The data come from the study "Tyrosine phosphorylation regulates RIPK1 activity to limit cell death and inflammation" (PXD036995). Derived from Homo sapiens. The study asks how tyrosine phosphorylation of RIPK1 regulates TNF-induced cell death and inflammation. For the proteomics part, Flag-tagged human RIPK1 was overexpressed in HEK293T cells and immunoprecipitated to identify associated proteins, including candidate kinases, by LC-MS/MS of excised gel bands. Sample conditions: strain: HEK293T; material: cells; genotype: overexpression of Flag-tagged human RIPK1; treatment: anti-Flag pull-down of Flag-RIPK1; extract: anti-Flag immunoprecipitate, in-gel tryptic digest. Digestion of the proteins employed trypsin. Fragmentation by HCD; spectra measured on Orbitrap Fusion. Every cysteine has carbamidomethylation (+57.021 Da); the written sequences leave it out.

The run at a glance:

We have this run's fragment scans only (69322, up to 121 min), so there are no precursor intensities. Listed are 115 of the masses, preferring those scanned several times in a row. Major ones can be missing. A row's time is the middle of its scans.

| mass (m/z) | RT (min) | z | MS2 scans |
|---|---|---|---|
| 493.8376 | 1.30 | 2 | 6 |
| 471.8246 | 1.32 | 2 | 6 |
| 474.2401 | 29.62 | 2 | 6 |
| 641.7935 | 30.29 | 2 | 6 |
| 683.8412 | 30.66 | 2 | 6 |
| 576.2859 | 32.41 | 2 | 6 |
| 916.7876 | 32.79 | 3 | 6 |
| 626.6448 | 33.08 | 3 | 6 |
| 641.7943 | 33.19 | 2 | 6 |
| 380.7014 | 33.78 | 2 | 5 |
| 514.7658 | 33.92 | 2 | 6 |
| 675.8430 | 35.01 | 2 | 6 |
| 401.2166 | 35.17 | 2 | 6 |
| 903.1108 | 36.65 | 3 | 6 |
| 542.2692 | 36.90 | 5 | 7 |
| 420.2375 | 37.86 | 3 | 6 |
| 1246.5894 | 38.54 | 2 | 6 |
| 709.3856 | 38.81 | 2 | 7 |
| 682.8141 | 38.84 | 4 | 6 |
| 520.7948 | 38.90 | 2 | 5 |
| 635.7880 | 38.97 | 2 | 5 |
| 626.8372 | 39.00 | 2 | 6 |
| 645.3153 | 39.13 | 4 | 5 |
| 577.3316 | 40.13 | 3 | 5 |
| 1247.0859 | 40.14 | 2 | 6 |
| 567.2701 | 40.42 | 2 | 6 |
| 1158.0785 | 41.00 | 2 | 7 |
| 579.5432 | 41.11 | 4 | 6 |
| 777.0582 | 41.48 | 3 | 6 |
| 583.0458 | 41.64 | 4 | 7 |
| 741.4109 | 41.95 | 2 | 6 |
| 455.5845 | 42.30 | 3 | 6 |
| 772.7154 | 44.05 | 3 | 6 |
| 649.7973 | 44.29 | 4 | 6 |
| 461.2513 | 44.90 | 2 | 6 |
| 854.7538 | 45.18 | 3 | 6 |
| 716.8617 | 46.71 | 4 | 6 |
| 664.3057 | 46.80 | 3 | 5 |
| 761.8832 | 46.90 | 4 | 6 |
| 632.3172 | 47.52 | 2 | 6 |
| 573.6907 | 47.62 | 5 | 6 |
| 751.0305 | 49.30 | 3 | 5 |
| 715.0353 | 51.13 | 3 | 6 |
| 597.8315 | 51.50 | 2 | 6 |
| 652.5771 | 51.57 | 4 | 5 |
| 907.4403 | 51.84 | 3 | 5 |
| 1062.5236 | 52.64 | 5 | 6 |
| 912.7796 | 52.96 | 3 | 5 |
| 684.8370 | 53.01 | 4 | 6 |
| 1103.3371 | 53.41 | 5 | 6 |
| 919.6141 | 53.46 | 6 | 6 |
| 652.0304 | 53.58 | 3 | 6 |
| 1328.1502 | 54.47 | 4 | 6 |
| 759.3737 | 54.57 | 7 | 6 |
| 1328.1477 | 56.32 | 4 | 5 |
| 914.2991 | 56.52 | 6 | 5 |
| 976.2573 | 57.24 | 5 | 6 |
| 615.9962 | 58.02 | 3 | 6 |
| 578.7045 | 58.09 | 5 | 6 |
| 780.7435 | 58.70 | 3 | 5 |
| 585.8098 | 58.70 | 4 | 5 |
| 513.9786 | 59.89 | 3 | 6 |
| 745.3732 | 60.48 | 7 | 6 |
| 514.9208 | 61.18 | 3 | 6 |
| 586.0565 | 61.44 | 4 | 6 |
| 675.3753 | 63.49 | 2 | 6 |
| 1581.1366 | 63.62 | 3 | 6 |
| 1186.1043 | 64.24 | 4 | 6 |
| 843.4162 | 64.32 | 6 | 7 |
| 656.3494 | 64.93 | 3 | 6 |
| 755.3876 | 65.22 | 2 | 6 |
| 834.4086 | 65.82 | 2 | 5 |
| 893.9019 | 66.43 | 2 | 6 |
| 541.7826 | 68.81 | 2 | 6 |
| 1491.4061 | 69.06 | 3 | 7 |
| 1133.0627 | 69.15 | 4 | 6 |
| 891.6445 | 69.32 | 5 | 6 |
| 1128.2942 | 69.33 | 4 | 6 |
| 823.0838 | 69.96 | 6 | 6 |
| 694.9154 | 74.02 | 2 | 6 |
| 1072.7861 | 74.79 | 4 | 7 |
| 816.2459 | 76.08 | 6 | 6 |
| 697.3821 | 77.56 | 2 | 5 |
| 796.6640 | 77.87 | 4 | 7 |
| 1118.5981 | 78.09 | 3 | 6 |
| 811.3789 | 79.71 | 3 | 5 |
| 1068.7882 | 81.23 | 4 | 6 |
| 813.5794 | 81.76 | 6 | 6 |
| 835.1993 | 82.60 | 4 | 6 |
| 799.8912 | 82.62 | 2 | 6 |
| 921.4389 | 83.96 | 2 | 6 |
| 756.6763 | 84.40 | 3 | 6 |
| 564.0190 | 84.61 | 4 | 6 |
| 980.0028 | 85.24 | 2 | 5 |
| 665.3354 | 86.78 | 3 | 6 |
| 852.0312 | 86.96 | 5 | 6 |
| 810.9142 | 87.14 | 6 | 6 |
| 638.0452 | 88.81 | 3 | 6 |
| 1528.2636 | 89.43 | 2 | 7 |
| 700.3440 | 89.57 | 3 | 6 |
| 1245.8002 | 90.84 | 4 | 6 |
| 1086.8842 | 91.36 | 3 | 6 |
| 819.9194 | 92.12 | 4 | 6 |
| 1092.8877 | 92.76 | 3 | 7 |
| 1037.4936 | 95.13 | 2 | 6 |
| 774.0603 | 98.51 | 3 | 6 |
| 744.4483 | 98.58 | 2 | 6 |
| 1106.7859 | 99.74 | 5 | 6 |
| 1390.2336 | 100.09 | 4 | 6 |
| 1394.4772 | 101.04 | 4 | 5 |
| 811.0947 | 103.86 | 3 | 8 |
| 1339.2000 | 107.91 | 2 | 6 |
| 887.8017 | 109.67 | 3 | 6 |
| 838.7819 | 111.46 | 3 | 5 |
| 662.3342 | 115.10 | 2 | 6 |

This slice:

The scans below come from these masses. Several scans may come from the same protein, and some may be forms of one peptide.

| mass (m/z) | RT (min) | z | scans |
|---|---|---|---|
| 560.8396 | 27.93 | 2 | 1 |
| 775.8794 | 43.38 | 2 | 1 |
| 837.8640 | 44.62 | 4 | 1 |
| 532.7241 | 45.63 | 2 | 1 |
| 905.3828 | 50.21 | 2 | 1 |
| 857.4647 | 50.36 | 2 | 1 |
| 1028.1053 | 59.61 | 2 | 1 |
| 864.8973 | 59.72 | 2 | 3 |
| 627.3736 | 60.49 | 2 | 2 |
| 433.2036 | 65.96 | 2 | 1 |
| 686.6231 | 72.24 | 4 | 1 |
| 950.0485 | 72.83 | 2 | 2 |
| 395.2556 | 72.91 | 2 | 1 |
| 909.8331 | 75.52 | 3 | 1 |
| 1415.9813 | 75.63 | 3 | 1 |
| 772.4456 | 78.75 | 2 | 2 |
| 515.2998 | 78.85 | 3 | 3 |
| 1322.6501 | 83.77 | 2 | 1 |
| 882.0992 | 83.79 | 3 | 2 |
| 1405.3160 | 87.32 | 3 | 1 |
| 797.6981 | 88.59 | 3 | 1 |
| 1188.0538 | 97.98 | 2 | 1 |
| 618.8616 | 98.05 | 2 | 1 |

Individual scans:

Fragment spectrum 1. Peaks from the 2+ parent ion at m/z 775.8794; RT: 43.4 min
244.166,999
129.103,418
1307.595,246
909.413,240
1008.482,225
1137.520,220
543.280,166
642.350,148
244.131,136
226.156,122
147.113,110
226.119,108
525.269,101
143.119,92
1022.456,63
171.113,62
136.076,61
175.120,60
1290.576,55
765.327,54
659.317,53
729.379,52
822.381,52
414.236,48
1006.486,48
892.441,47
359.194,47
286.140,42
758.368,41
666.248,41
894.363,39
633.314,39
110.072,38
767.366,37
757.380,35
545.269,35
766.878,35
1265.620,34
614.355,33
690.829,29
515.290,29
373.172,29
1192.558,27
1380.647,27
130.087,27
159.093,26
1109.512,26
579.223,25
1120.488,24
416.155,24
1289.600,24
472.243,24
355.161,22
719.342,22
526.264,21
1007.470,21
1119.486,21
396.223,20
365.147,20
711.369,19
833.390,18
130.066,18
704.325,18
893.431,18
Assignment: GLDKEVSYNWDPK (high, 99%)
Assignments: 244.166 y2, 129.103 y1-H2O, 1307.595 b11, 909.413 y7, 1008.482 y8, 1137.520 y9, 543.280 b5, 642.350 b6, 244.131 internal DK, 226.156 y2-H2O, 147.113 y1, 525.269 b5-H2O, 143.119 a2, 171.113 b2, 136.076 Y immonium, 1290.576 b11-NH3, 659.317 y5, 729.379 b7, 822.381 y6, 414.236 b4, 1006.486 b9, 892.441 b8, 359.194 y3, 286.140 b3, 633.314 y10++, 767.366 precursor-NH3++, 545.269 y4, 766.878 precursor-H2O++, 1265.620 y10, 614.355 a6, 690.829 y11++, 373.172 internal DKE, 1192.558 b10, 1380.647 y11, 130.087 y1-NH3, 159.093 W immonium, 579.223 internal YNWD, 1120.488 y9-NH3, 416.155 internal NWD, 472.243 internal DKEV, 355.161 internal DKE-H2O, 396.223 b4-H2O, 365.147 internal SYN, 711.369 b7-H2O

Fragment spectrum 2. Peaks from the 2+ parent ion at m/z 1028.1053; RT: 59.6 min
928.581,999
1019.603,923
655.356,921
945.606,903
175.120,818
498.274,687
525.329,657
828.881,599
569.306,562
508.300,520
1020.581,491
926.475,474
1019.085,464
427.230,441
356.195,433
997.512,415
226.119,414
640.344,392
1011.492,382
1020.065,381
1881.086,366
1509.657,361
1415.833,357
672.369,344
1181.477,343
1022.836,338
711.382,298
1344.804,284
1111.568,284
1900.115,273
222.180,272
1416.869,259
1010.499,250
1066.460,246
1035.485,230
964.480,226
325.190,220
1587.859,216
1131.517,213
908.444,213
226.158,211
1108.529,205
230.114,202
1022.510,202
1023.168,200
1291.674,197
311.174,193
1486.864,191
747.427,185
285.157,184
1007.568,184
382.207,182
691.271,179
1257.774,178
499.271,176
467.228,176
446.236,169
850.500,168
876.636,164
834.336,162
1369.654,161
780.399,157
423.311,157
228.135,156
Assignment: AAAAAAAAAASGAAIPPLIPPRR (high, 99%)
Assignments: 928.581 y8-NH3, 945.606 y8, 175.120 y1, 498.274 b7, 525.329 y4, 569.306 b8, 508.300 y4-NH3, 926.475 b13, 1019.085 precursor-H2O++, 427.230 b6, 356.195 b5, 997.512 b14, 640.344 b9, 1881.086 b22, 1415.833 y14, 711.382 b10, 1344.804 y13, 230.114 internal AAS, 285.157 b4, 1257.774 y12, 850.500 y18++, 780.399 b11-H2O

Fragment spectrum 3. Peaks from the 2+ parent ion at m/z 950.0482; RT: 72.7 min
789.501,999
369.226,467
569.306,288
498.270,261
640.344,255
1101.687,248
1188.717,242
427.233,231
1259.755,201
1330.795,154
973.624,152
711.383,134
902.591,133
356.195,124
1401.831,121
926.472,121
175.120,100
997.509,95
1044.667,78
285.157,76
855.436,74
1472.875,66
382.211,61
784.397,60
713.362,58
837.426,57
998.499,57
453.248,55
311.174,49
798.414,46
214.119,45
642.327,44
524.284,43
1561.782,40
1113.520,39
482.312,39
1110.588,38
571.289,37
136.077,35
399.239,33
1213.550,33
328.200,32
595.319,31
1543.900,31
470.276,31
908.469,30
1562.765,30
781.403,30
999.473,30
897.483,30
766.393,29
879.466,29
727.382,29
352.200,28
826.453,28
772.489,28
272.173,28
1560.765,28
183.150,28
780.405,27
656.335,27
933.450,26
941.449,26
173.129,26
Against scan 2, this peptide measures about 156.11 Da lighter. Shared peaks include scan 2's b6, b7, b8, b9, b10, b13, b14 and y1. Moved by the same mass: scan 2's y8 to 789.501 (y7 here).
Assignment: AAAAAAAAAASGAAIPPLIPPR (high, 99%)
Assignments: 789.501 y7, 369.226 y3, 569.306 b8, 498.270 b7, 640.344 b9, 1101.687 y11, 1188.717 y12, 427.233 b6, 1259.755 y13, 1330.795 y14, 973.624 y9, 711.383 b10, 902.591 y8, 356.195 b5, 1401.831 y15, 926.472 b13, 175.120 y1, 997.509 b14, 1044.667 y10, 285.157 b4, 855.436 b12, 1472.875 y16, 837.426 b12-H2O, 798.414 b11, 214.119 b3, 482.312 y4, 1110.588 b15, 399.239 a6, 328.200 a5, 1543.900 y17, 470.276 a7, 908.469 b13-H2O, 352.200 y3-NH3, 272.173 y2, 780.405 b11-H2O

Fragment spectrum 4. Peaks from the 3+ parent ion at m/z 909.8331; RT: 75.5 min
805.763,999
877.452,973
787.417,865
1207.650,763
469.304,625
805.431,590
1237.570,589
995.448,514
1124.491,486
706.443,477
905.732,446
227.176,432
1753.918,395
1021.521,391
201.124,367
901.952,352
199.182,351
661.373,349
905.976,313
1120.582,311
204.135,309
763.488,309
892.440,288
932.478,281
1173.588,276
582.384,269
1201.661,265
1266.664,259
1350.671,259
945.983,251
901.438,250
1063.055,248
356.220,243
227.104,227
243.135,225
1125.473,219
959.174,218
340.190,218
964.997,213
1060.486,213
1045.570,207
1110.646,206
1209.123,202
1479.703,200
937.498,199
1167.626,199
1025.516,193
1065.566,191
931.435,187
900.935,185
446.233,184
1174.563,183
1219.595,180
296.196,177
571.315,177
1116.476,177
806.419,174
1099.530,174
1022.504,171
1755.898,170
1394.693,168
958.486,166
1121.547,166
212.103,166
Assignment: ISIPELLAHPYVQIQTHPVNQMAK (fairly high, 90%)
Assignments: 805.763 y21+++ 13C, 877.452 y15++, 787.417 y7, 1207.650 y21++, 805.431 y21+++, 1753.918 y15, 201.124 b2, 661.373 internal PELLAH, 1266.664 y11, 945.983 y16++, 356.220 internal ELL, 340.190 internal IPE, 1025.516 y9, 296.196 b3-H2O

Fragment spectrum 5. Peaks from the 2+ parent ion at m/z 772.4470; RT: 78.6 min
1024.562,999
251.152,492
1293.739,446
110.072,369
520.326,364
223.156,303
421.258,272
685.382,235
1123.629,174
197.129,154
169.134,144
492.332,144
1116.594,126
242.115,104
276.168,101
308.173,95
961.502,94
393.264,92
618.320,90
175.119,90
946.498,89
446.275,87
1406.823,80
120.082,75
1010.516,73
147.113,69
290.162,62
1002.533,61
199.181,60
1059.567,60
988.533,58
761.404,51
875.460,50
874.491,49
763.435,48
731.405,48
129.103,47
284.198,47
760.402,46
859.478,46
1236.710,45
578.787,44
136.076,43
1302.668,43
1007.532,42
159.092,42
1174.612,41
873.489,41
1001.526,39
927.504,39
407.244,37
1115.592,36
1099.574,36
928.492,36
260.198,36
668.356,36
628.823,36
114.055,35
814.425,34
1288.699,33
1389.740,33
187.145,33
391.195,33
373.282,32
Assignment: HLGLVPLEPGGWLR (high, 99%)
Assignments: 1024.562 y9, 251.152 b2, 1293.739 y12, 110.072 H immonium, 520.326 b5, 223.156 a2, 421.258 b4, 685.382 y6, 1123.629 y10, 492.332 a5, 308.173 b3, 393.264 a4, 175.119 y1, 1406.823 y13, 290.162 b3-H2O, 763.435 precursor-H2O++, 284.198 internal LGL, 1236.710 y11, 1007.532 y9-NH3, 159.092 W immonium, 927.504 y8, 668.356 y6-NH3, 814.425 y7
Looks chimeric with: VPVFGTSTHTLDISQLGDLGTR (3+), giving 197.129 b2, 276.168 y2, 446.275 y4, 618.320 y6, 731.405 y7, 946.498 y9, 1174.612 y11

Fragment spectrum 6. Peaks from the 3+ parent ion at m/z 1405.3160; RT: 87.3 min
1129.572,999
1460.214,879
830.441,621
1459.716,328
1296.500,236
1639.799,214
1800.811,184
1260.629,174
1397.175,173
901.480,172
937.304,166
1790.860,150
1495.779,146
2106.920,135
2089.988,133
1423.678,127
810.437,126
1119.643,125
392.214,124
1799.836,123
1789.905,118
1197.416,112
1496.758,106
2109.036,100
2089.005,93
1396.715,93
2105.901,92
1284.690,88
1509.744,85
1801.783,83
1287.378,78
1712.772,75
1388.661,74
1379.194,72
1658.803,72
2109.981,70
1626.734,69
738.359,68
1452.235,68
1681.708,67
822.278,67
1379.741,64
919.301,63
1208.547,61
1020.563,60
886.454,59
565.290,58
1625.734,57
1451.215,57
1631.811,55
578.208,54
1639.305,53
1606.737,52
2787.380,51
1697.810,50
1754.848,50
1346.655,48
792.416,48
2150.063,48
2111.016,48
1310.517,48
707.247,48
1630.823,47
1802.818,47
Assignment: AFDEDEDDPYVPMRPGVATPLVSSSDYMPMAPQNVSASK (fairly high, 90%)
Assignments: 1129.572 y11, 1460.214 y28++ 13C, 830.441 y8, 1459.716 y28++, 1296.500 b11, 1260.629 y12, 901.480 y9, 937.304 b8, 2106.920 b19 13C, 1423.678 y13, 392.214 y4, 1197.416 b10, 2109.036 y20, 2105.901 b19, 1712.772 y16, 1626.734 y15 13C, 822.278 b7, 919.301 b8-H2O, 565.290 y11++, 1625.734 y15, 1451.215 y28-NH3++, 578.208 b5, 1639.305 y31++, 707.247 b6, 1630.823 y31-NH3++

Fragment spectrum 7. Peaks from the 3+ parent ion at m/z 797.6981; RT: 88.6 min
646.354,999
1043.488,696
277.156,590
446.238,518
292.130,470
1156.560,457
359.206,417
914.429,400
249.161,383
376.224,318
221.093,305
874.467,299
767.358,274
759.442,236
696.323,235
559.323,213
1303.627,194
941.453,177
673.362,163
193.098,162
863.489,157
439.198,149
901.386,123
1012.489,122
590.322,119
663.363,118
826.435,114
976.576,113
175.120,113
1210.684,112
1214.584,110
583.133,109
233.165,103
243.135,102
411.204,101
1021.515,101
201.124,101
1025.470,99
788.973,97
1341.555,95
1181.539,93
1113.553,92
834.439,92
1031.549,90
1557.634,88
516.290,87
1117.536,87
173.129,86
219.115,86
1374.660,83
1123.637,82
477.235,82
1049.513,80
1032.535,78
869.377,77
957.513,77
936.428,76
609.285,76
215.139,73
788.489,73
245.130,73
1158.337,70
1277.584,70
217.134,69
Assignment: IYVVDPFSECCM(ox)DISLSPSR (high, 99%)
Assignments: 646.354 y6, 277.156 b2, 446.238 y4, 359.206 y3, 249.161 a2, 376.224 b3, 874.467 y8, 759.442 y7, 559.323 y5, 901.386 y15++, 590.322 b5, 175.120 y1, 583.133 internal CCM(ox)D, 1021.515 y9, 201.124 internal IS, 1341.555 y11, 1181.539 y10, 834.439 b7, 1557.634 y13, 1117.536 y10-CH4SO, 173.129 internal IS-CO, 477.235 internal YVVD, 245.130 internal PF, 217.134 internal PF-CO
Looks chimeric with: GYAFIEFASFEDAK (2+), giving 221.093 b2, 292.130 b3, 439.198 b4, 696.323 y6, 767.358 y7, 914.429 y8, 1156.560 y10, 1303.627 y11, 1374.660 y12

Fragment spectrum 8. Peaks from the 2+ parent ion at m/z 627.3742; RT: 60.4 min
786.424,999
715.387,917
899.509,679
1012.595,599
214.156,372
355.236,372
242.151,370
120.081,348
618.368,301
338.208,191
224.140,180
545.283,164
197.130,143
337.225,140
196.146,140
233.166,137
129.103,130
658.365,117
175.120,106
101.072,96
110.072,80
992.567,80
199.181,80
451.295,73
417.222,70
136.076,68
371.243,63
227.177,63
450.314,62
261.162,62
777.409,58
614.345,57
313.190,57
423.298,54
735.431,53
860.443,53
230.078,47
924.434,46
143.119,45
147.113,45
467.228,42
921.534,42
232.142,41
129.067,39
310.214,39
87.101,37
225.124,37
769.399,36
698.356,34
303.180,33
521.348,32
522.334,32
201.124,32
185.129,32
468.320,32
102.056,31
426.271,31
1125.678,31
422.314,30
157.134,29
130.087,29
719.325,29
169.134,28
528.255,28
Assignment: QLLLQLNQQR (high, 98%)
Assignments: 786.424 y6, 899.509 y7, 1012.595 y8, 214.156 a2, 355.236 b3, 242.151 b2, 618.368 precursor-H2O++, 338.208 b3-NH3, 224.140 b2-H2O, 545.283 y4, 337.225 b3-H2O, 658.365 y5, 175.120 y1, 101.072 a1, 199.181 internal LL-CO, 451.295 b4-NH3, 227.177 internal LL, 450.314 b4-H2O, 225.124 b2-NH3, 769.399 y6-NH3, 303.180 y2, 468.320 b4, 1125.678 y9, 528.255 y4-NH3

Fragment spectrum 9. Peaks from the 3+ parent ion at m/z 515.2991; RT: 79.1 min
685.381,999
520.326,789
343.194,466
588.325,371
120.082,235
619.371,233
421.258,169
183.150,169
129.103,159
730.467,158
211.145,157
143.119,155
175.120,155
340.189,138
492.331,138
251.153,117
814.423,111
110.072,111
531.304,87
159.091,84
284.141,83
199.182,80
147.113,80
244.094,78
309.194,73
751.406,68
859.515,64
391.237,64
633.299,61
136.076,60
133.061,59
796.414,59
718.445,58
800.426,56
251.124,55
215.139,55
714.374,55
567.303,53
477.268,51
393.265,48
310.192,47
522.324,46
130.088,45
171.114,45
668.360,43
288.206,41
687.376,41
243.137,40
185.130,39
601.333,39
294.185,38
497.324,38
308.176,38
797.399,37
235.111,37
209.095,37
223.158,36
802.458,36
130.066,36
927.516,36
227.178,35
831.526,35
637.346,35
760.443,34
Same neutral mass as scan 5, at another charge. The peaks in common include scan 5's b2, b3, b4, b5, y1, y6, y7 and y8.
Assignment: HLGLVPLEPGGWLR (high, 99%)
Assignments: 685.381 y6, 520.326 b5, 343.194 y6++, 588.325 y5, 421.258 b4, 183.150 internal PL-CO, 730.467 b7, 211.145 internal PL, 143.119 internal LG-CO, 175.120 y1, 340.189 internal PLE, 492.331 a5, 251.153 b2, 814.423 y7, 110.072 H immonium, 531.304 y4, 159.091 W immonium, 309.194 b6++, 859.515 b8, 796.414 y7-H2O, 215.139 internal LE-CO, 393.265 a4, 171.114 internal LG, 668.360 y6-NH3, 288.206 y2, 243.137 internal LE, 308.176 b3, 797.399 y7-NH3, 223.158 a2, 927.516 y8

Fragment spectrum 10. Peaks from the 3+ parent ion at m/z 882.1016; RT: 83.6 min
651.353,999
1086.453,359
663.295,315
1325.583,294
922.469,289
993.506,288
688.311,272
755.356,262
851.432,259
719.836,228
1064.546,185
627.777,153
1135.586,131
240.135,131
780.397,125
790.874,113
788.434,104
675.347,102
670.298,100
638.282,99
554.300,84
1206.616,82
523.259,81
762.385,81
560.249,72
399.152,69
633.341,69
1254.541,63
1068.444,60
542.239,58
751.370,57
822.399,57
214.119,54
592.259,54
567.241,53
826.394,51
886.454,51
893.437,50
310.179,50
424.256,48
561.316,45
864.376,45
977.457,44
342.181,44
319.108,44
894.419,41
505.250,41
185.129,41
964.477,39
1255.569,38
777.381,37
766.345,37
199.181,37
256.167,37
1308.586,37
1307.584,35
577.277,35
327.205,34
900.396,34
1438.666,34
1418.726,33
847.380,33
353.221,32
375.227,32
Assignment: CGTLGAQPDGEPAALAAAAAAEPPFYK (high, 99%)
Assignments: 651.353 y5, 1086.453 b11, 1325.583 b14, 922.469 y8, 993.506 y9, 688.311 b7, 851.432 y7, 1064.546 y10, 1135.586 y11, 240.135 internal PAA, 780.397 y6, 670.298 b7-H2O, 554.300 y4, 1206.616 y12, 762.385 y6-H2O, 560.249 b6, 399.152 internal PDGE, 1254.541 b13, 1068.444 b11-H2O, 542.239 b6-H2O, 214.119 internal AAA, 567.241 internal PDGEPA, 310.179 y2, 424.256 internal PAALA, 342.181 internal PPF, 319.108 b3, 505.250 internal PPFY, 185.129 internal AL, 256.167 internal AAL, 1308.586 b14-H2O 13C, 1307.584 b14-H2O, 327.205 internal AALA, 900.396 b9, 1438.666 b15, 353.221 internal PAAL

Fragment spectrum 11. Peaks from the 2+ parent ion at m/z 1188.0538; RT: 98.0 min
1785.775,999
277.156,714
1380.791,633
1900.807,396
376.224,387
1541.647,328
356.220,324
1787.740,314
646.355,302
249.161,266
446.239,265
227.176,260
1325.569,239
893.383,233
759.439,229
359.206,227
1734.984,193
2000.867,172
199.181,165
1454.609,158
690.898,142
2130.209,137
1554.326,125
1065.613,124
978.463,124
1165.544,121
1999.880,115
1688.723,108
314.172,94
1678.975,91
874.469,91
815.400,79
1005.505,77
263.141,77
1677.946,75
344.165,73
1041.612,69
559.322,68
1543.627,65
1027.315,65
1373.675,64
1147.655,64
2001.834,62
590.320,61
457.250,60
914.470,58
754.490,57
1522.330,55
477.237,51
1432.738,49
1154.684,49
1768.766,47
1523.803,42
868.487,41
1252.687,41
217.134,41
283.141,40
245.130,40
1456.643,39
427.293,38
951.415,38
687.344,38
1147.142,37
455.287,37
Against scan 7, the neutral mass is about 15.98 Da lighter. Recurring here: that scan's b3, b5, y3, y4, y5, y6, y7 and y8. Moved by the same mass, divided by the ion's charge: scan 7's y10 to 1165.544, y11 to 1325.569, y13 to 1541.647, y15++ to 893.383.
Assignment: IYVVDPFSECCMDISLSPSR (high, 99%)
Assignments: 1785.775 y15, 277.156 b2, 1900.807 y16, 376.224 b3, 1541.647 y13, 646.355 y6, 249.161 a2, 446.239 y4, 1325.569 y11, 893.383 y15++, 759.439 y7, 359.206 y3, 2000.867 y17 13C, 1454.609 y12, 1165.544 y10, 1999.880 y17, 1688.723 y14, 314.172 internal VVD, 874.469 y8, 1005.505 y9, 263.141 internal YV, 559.322 y5, 590.320 b5, 477.237 internal YVVD, 1768.766 y15-NH3, 217.134 internal PF-CO, 245.130 internal PF

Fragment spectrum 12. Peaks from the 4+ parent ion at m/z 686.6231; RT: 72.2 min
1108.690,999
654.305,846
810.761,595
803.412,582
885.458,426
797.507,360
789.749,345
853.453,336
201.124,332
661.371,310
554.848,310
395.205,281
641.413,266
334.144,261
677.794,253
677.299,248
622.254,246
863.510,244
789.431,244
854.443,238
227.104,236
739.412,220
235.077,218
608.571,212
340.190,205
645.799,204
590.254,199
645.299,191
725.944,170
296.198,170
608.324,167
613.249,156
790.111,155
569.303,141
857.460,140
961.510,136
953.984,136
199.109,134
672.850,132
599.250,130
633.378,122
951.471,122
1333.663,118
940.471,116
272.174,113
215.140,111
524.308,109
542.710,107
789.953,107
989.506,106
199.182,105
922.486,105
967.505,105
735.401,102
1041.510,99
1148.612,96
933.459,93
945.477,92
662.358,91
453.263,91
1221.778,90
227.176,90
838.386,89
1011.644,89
Compared with scan 4, this peptide measures about 15.99 Da heavier. Recurring here: scan 4's b2. Shifted by that mass, divided by the ion's charge: that scan's y7 to 803.412, y9 to 1041.510, y15++ to 885.458, y16++ to 953.984, y21+++ to 810.761.
Assignment: ISIPELLAHPYVQIQTHPVNQM(ox)AK (fairly high, 90%)
Assignments: 810.761 y21+++, 803.412 y7, 885.458 y15++, 853.453 y15-CH4SO++, 201.124 b2, 661.371 internal PELLAH, 739.412 y7-CH4SO, 608.571 y21++++ 13C, 340.190 internal IPE, 296.198 b3-H2O, 608.324 y21++++, 953.984 y16++, 940.471 y8, 524.308 internal PELLA, 989.506 y17++, 735.401 y19+++, 1041.510 y9, 945.477 y16-NH3++

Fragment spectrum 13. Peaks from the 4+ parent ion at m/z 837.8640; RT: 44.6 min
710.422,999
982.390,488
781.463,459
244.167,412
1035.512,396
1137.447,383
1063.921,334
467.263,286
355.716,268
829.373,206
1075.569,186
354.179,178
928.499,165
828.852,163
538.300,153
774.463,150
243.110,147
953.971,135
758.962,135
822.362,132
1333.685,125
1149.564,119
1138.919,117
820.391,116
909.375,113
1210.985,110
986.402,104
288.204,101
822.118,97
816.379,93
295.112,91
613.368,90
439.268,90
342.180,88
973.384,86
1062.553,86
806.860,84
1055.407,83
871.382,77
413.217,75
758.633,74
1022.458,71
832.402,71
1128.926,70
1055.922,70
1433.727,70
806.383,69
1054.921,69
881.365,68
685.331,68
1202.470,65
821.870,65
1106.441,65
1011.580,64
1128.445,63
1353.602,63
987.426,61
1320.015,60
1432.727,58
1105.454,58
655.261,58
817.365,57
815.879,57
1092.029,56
Assignment: APDTNKEDDSKDNDSESDYM(ox)FM(ox)APGAGAIPK (fairly high, 90%)
Assignments: 710.422 y8, 982.390 b18++, 781.463 y9, 244.167 y2, 1137.447 b20++, 1063.921 b19++, 467.263 internal PGAGAI, 355.716 y8++, 1075.569 y11, 354.179 internal PGAGA, 928.499 y10, 758.962 b20+++ 13C, 822.362 precursor-CH4SO++++ 13C2, 1210.985 b21++, 986.402 b9, 822.118 precursor-CH4SO++++ 13C, 295.112 internal M(ox)F, 613.368 y7, 973.384 b18-H2O++, 1055.407 b19-NH3++, 871.382 b8, 758.633 b20+++, 1022.458 y28+++, 1128.926 b20-NH3++, 1054.921 b19-H2O++, 881.365 b16++, 1202.470 b21-NH3++, 821.870 precursor-CH4SO++++, 1128.445 b20-H2O++, 1320.015 b23++, 655.261 b18+++

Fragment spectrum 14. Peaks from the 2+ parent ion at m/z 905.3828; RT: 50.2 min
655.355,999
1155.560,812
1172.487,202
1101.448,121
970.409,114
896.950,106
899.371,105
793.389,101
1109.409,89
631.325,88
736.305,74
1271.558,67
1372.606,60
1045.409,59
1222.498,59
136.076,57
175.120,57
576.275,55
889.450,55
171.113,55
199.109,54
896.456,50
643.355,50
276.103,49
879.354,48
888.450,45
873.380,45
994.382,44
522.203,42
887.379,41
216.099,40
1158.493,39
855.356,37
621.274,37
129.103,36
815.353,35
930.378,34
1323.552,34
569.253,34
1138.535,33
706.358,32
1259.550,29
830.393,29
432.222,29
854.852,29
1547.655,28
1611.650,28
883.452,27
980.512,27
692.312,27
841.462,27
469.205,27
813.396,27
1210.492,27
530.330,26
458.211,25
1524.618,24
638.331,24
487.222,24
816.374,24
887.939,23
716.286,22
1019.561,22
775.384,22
Assignment: TPSSNTLDDYM(ox)SCFR (fairly high, 90%)
Assignments: 1109.409 y8, 1045.409 y8-CH4SO, 1222.498 y9, 136.076 Y immonium, 175.120 y1, 171.113 a2, 199.109 b2, 879.354 y6, 873.380 precursor-CH4SO++, 994.382 y7, 1158.493 y9-CH4SO, 855.356 y14++ 13C, 815.353 y6-CH4SO, 930.378 y7-CH4SO, 1323.552 y10, 569.253 y4, 1259.550 y10-CH4SO, 854.852 y14++, 1547.655 y13-CH4SO, 1611.650 y13, 469.205 b5-H2O, 1524.618 y12, 487.222 b5, 816.374 b8, 716.286 y5

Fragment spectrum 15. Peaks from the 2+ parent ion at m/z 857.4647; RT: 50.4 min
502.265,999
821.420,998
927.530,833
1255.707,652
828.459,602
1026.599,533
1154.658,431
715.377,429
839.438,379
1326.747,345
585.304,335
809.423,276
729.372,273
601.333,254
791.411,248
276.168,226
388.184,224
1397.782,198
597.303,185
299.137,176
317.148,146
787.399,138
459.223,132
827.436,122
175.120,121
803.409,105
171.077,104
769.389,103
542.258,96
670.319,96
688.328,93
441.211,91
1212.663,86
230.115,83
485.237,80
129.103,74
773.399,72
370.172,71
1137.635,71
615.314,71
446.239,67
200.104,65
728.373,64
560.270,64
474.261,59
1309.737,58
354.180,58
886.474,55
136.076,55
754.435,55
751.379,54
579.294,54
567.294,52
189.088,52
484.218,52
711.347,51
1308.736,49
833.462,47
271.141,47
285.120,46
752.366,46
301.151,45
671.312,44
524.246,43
Assignment: STQAATQVVLNVPETR (high, 99%)
Assignments: 502.265 y4, 927.530 y8, 1255.707 y11, 828.459 y7, 1026.599 y9, 1154.658 y10, 715.377 y6, 1326.747 y12, 601.333 y5, 276.168 y2, 388.184 b4, 1397.782 y13, 299.137 b3-H2O, 317.148 b3, 787.399 b8, 459.223 b5, 175.120 y1, 171.077 b2-H2O, 769.389 b8-H2O, 542.258 b6-H2O, 670.319 b7-H2O, 688.328 b7, 441.211 b5-H2O, 1212.663 b12, 230.115 internal TQ, 485.237 y4-NH3, 370.172 b4-H2O, 1137.635 y10-NH3, 200.104 internal QA, 560.270 b6, 1309.737 y12-H2O 13C, 886.474 b9, 189.088 b2, 1308.736 y12-H2O, 271.141 internal QAA, 301.151 internal TQA

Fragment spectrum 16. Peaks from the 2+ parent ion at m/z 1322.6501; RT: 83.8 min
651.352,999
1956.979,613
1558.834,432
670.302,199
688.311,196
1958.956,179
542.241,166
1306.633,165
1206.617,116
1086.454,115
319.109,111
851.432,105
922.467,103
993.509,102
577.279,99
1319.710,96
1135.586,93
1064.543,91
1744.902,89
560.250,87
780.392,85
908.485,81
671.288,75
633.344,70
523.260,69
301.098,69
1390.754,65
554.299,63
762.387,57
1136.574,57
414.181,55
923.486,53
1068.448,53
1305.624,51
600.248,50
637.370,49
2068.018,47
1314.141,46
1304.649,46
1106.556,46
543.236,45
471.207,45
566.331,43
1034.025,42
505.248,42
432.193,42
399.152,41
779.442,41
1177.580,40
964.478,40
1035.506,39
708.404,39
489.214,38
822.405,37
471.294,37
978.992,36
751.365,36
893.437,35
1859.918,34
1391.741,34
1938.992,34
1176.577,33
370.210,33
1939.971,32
Same neutral mass as scan 10, at another charge and at about the same time. The peaks in common include that scan's y5, y6, y7, y8, y9, y10, y11 and y12.
Assignment: CGTLGAQPDGEPAALAAAAAAEPPFYK (high, 99%)
Assignments: 651.352 y5, 1956.979 y20, 1558.834 y16, 670.302 b7-H2O, 688.311 b7, 542.241 b6-H2O, 1206.617 y12, 1086.454 b11, 319.109 b3, 851.432 y7, 922.467 y8, 993.509 y9, 1319.710 y13, 1135.586 y11, 1064.543 y10, 1744.902 y18, 560.250 b6, 780.392 y6, 671.288 b7-NH3, 301.098 b3-H2O, 1390.754 y14, 554.299 y4, 762.387 y6-H2O, 414.181 b4-H2O, 1068.448 b11-H2O, 2068.018 y21-NH3, 1314.141 precursor-NH3++, 471.207 b5-H2O, 1034.025 y21-H2O++, 505.248 internal PPFY, 432.193 b4, 399.152 internal PDGE, 489.214 b5, 978.992 y20++, 1859.918 y19, 370.210 internal LGAQ, 1939.971 y20-NH3

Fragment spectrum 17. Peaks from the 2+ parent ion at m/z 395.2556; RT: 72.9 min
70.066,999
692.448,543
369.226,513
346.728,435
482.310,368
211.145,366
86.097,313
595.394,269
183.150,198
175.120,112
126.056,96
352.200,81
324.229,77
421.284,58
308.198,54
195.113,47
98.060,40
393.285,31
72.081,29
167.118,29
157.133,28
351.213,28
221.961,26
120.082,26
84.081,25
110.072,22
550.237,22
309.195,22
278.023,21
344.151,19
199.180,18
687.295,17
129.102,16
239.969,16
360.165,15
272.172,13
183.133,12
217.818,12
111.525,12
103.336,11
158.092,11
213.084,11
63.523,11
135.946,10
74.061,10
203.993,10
Against scan 3, the neutral mass is about 1109.59 Da lighter. The peaks in common include that scan's y1, y2, y3 and y4.
Assignment: PPLIPPR (high, 98%)
Assignments: 70.066 P immonium, 692.448 y6, 369.226 y3, 346.728 y6++, 482.310 y4, 211.145 internal PL, 86.097 L/I immonium, 595.394 y5, 183.150 internal PL-CO, 175.120 y1, 352.200 y3-NH3, 324.229 internal PLI, 421.284 b4, 308.198 b3, 195.113 b2, 393.285 a4, 167.118 a2, 351.213 y3-H2O, 272.172 y2, 158.092 y1-NH3

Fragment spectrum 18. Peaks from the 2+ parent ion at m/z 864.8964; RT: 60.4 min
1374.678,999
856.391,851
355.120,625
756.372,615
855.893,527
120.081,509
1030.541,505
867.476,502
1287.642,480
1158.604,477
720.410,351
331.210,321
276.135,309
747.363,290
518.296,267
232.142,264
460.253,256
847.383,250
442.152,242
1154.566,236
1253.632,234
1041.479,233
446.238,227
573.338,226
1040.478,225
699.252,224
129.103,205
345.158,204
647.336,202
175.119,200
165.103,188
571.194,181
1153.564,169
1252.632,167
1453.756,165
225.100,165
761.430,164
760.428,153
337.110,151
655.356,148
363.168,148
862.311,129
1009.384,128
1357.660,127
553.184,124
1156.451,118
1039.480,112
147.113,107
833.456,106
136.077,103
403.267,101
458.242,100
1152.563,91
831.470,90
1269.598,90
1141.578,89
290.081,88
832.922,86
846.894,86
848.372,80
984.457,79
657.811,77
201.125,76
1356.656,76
Assignment: CGHSEQYFFLEVGR (high, 99%)
Assignments: 1374.678 y11, 856.391 precursor-NH3++, 355.120 b3, 756.372 y12++, 855.893 precursor-H2O++, 120.081 F immonium, 1030.541 y8, 867.476 y7, 1287.642 y10, 1158.604 y9, 720.410 y6, 331.210 y3, 747.363 y12-H2O++, 232.142 y2, 460.253 y4, 442.152 b4, 573.338 y5, 699.252 b6, 175.119 y1, 571.194 b5, 225.100 internal HS, 337.110 b3-H2O, 862.311 b7, 1009.384 b8, 1357.660 y11-NH3, 553.184 b5-H2O, 1156.451 b9, 136.077 Y immonium, 1141.578 y9-NH3, 1356.656 y11-H2O

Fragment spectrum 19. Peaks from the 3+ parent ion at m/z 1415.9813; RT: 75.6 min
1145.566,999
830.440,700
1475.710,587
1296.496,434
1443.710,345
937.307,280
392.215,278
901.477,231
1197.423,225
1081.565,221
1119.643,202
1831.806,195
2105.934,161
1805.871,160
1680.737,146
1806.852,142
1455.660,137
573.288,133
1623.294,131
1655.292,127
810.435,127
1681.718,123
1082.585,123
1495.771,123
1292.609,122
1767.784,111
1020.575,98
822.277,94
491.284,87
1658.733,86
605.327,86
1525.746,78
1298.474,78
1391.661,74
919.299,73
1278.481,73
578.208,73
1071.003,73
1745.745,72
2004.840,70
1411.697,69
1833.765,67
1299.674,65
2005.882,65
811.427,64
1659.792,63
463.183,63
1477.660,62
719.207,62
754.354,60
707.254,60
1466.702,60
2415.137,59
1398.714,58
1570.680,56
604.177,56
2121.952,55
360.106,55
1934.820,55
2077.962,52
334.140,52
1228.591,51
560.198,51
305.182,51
Compared with scan 6, this peptide measures about 32.00 Da heavier. Shared peaks include scan 6's b7, b8, b10, b11, b19, y4, y8 and y9. Moved by the same mass, divided by the ion's charge: scan 6's y12 to 1292.609, y13 to 1455.660, y28++ to 1475.710, y31++ to 1655.292.
Assignment: AFDEDEDDPYVPMRPGVATPLVSSSDYM(ox)PM(ox)APQNVSASK (high, 99%)
Assignments: 1145.566 y11, 830.440 y8, 1475.710 y28++, 1296.496 b11, 1443.710 y28-CH4SO++, 937.307 b8, 392.215 y4, 901.477 y9, 1197.423 b10, 1081.565 y11-CH4SO, 1831.806 y17, 2105.934 b19, 1455.660 y13, 573.288 y11++, 1655.292 y31++, 1292.609 y12, 1767.784 y17-CH4SO, 822.277 b7, 491.284 y5, 605.327 y6, 1391.661 y13-CH4SO, 919.299 b8-H2O, 1278.481 b11-H2O, 578.208 b5, 1071.003 y20++, 2005.882 y37-NH3++, 463.183 b4, 1477.660 b27++, 707.254 b6, 1466.702 y28-H2O++, 2415.137 b22, 1570.680 y14, 360.106 internal DED, 334.140 b3, 560.198 b5-H2O, 305.182 y3

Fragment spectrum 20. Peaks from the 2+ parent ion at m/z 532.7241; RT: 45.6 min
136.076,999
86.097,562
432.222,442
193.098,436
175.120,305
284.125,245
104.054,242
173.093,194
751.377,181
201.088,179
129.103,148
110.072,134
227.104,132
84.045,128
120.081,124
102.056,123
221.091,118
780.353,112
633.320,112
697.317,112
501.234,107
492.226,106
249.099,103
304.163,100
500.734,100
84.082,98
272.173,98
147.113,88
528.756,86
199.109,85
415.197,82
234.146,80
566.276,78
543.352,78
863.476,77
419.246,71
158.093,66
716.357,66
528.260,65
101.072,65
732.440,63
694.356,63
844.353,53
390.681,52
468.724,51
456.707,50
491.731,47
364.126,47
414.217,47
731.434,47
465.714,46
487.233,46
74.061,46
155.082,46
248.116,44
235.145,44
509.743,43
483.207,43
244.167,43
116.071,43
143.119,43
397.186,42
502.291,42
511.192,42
Assignment: GYM(ox)MM(ox)FPR (fairly high, 90%); else GYMM(ox)M(ox)FPR (very low, 5%)
Assignments (best match): 136.076 Y immonium, 193.098 a2, 175.120 y1, 104.054 M immonium, 120.081 F immonium, 221.091 b2, 780.353 y6-CH4SO, 633.320 y5-CH4SO, 697.317 y5, 272.173 y2, 566.276 y4, 419.246 y3, 158.093 y1-NH3, 844.353 y6

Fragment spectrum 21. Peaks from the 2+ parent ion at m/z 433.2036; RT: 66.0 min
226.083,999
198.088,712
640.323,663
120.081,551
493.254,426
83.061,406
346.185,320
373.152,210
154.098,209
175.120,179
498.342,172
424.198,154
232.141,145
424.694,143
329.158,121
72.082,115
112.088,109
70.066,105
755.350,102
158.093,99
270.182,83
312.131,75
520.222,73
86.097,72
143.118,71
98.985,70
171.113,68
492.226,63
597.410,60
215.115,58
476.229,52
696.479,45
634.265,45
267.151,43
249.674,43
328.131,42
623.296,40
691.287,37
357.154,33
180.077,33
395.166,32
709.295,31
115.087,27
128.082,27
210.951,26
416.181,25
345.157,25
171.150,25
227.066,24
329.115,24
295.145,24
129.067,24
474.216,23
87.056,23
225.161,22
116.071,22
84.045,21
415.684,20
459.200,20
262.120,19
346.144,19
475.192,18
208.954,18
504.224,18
Assignment: unidentified

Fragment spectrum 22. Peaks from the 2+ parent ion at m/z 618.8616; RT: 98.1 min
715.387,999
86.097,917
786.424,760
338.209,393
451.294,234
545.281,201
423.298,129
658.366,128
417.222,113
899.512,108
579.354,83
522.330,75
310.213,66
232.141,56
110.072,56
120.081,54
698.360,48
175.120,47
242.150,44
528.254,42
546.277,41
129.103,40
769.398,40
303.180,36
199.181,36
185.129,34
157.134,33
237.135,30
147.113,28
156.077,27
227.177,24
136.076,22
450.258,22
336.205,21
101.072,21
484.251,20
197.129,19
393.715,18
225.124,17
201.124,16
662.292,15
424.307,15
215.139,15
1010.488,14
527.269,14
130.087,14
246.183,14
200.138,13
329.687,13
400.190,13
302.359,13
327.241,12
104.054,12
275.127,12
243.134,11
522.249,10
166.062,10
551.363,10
Relative to scan 8, the neutral mass is about 17.03 Da lighter. The peaks in common include scan 8's y1, y2, y4, y5, y6 and y7. Shifted by that mass: scan 8's b2 to 225.124, b3 to 338.209, b4 to 451.294.
Assignment: (pyro)-QLLLQLNQQR (fairly high, 90%); else (pyro)-QLLLQLQNQR (very low, 10%)
Assignments (best match): 86.097 L/I immonium, 786.424 y6, 338.209 b3, 451.294 b4, 545.281 y4, 423.298 a4, 658.366 y5, 899.512 y7, 579.354 b5, 310.213 a3, 175.120 y1, 242.150 internal LQ, 528.254 y4-NH3, 769.398 y6-NH3, 303.180 y2, 199.181 internal LL-CO, 227.177 internal LL, 450.258 y7++, 101.072 Q immonium, 484.251 internal QLNQ, 197.129 a2, 393.715 y6++, 225.124 b2, 527.269 y4-H2O, 329.687 y5++

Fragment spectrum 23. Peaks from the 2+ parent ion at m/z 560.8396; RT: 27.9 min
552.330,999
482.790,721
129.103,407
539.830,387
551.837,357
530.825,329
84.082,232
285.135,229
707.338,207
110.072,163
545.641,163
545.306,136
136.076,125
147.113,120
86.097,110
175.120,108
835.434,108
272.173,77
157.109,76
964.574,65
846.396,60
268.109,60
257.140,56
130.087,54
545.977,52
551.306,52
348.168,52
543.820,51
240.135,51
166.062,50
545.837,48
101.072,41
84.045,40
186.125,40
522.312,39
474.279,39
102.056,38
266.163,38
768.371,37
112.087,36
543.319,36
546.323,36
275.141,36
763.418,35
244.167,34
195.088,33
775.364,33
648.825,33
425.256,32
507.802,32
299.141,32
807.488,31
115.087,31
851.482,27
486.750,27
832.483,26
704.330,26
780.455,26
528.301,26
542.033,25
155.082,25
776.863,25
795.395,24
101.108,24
Assignment: RLAPSPARPR (high, 98%)
Assignments: 552.330 precursor-NH3++, 482.790 y9++, 551.837 precursor-H2O++, 86.097 L/I immonium, 175.120 y1, 272.173 y2, 157.109 y1-H2O, 964.574 y9, 474.279 y9-NH3++, 112.087 R-NH3 immonium, 763.418 y7-NH3, 425.256 b8++, 851.482 y8, 832.483 b8-NH3, 780.455 y7

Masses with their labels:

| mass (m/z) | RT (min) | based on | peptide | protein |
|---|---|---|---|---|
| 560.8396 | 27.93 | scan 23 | RLAPSPARPR | IRS4 |
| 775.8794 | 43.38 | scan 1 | GLDKEVSYNWDPK | IRS4 |
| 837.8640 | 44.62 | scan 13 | APDTNKEDDSKDNDSESDYM(ox)FM(ox)APGAGAIPK | IRS4 |
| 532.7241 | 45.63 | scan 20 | GYM(ox)MM(ox)FPR (site uncertain) | IRS4 |
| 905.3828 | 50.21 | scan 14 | TPSSNTLDDYM(ox)SCFR | TTK |
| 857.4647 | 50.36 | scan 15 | STQAATQVVLNVPETR | PMPCB |
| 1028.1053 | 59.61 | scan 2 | AAAAAAAAAASGAAIPPLIPPRR | IRS4 |
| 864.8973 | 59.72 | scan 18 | CGHSEQYFFLEVGR | IRS4 |
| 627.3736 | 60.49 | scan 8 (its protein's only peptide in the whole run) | QLLLQLNQQR | HIC2 (rests on one peptide) |
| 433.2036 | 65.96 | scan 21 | unlabelled | - |
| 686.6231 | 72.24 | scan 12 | ISIPELLAHPYVQIQTHPVNQM(ox)AK | TTK |
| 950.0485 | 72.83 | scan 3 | AAAAAAAAAASGAAIPPLIPPR | IRS4 |
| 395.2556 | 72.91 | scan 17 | PPLIPPR | IRS4 (or a close relative) |
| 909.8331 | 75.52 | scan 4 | ISIPELLAHPYVQIQTHPVNQMAK | TTK |
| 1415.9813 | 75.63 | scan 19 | AFDEDEDDPYVPMRPGVATPLVSSSDYM(ox)PM(ox)APQNVSASK | IRS4 |
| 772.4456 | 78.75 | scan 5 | HLGLVPLEPGGWLR | IRS4 |
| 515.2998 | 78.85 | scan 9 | HLGLVPLEPGGWLR | IRS4 |
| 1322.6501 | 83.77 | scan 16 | CGTLGAQPDGEPAALAAAAAAEPPFYK | IRS4 |
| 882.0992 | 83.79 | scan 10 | CGTLGAQPDGEPAALAAAAAAEPPFYK | IRS4 |
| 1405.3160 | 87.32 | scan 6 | AFDEDEDDPYVPMRPGVATPLVSSSDYMPMAPQNVSASK | IRS4 |
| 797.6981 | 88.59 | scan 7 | IYVVDPFSECCM(ox)DISLSPSR | IRS4 |
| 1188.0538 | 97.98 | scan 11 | IYVVDPFSECCMDISLSPSR | IRS4 |
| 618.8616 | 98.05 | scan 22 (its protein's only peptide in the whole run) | (pyro)-QLLLQLNQQR | HIC2 (rests on one peptide) |

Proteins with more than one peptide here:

- Scans 1, 2, 3, 5, 6, 7, 9, 10, 11, 13, 16, 17, 18, 19, 20 and 23: 12 peptides of Insulin receptor substrate 4 (IRS4, O14654). These scans cover residues 124-146, 206-232, 285-298, 360-373, 435-444, 691-729, 742-749, 761-791, 840-852 and 1045-1064 of its 1257 residues. 1 of the peptides could also come from a close relative.
- Scans 4, 12 and 14: 2 peptides of Dual specificity protein kinase TTK (TTK, P33981). These scans cover residues 453-467 and 780-803 of its 857 residues.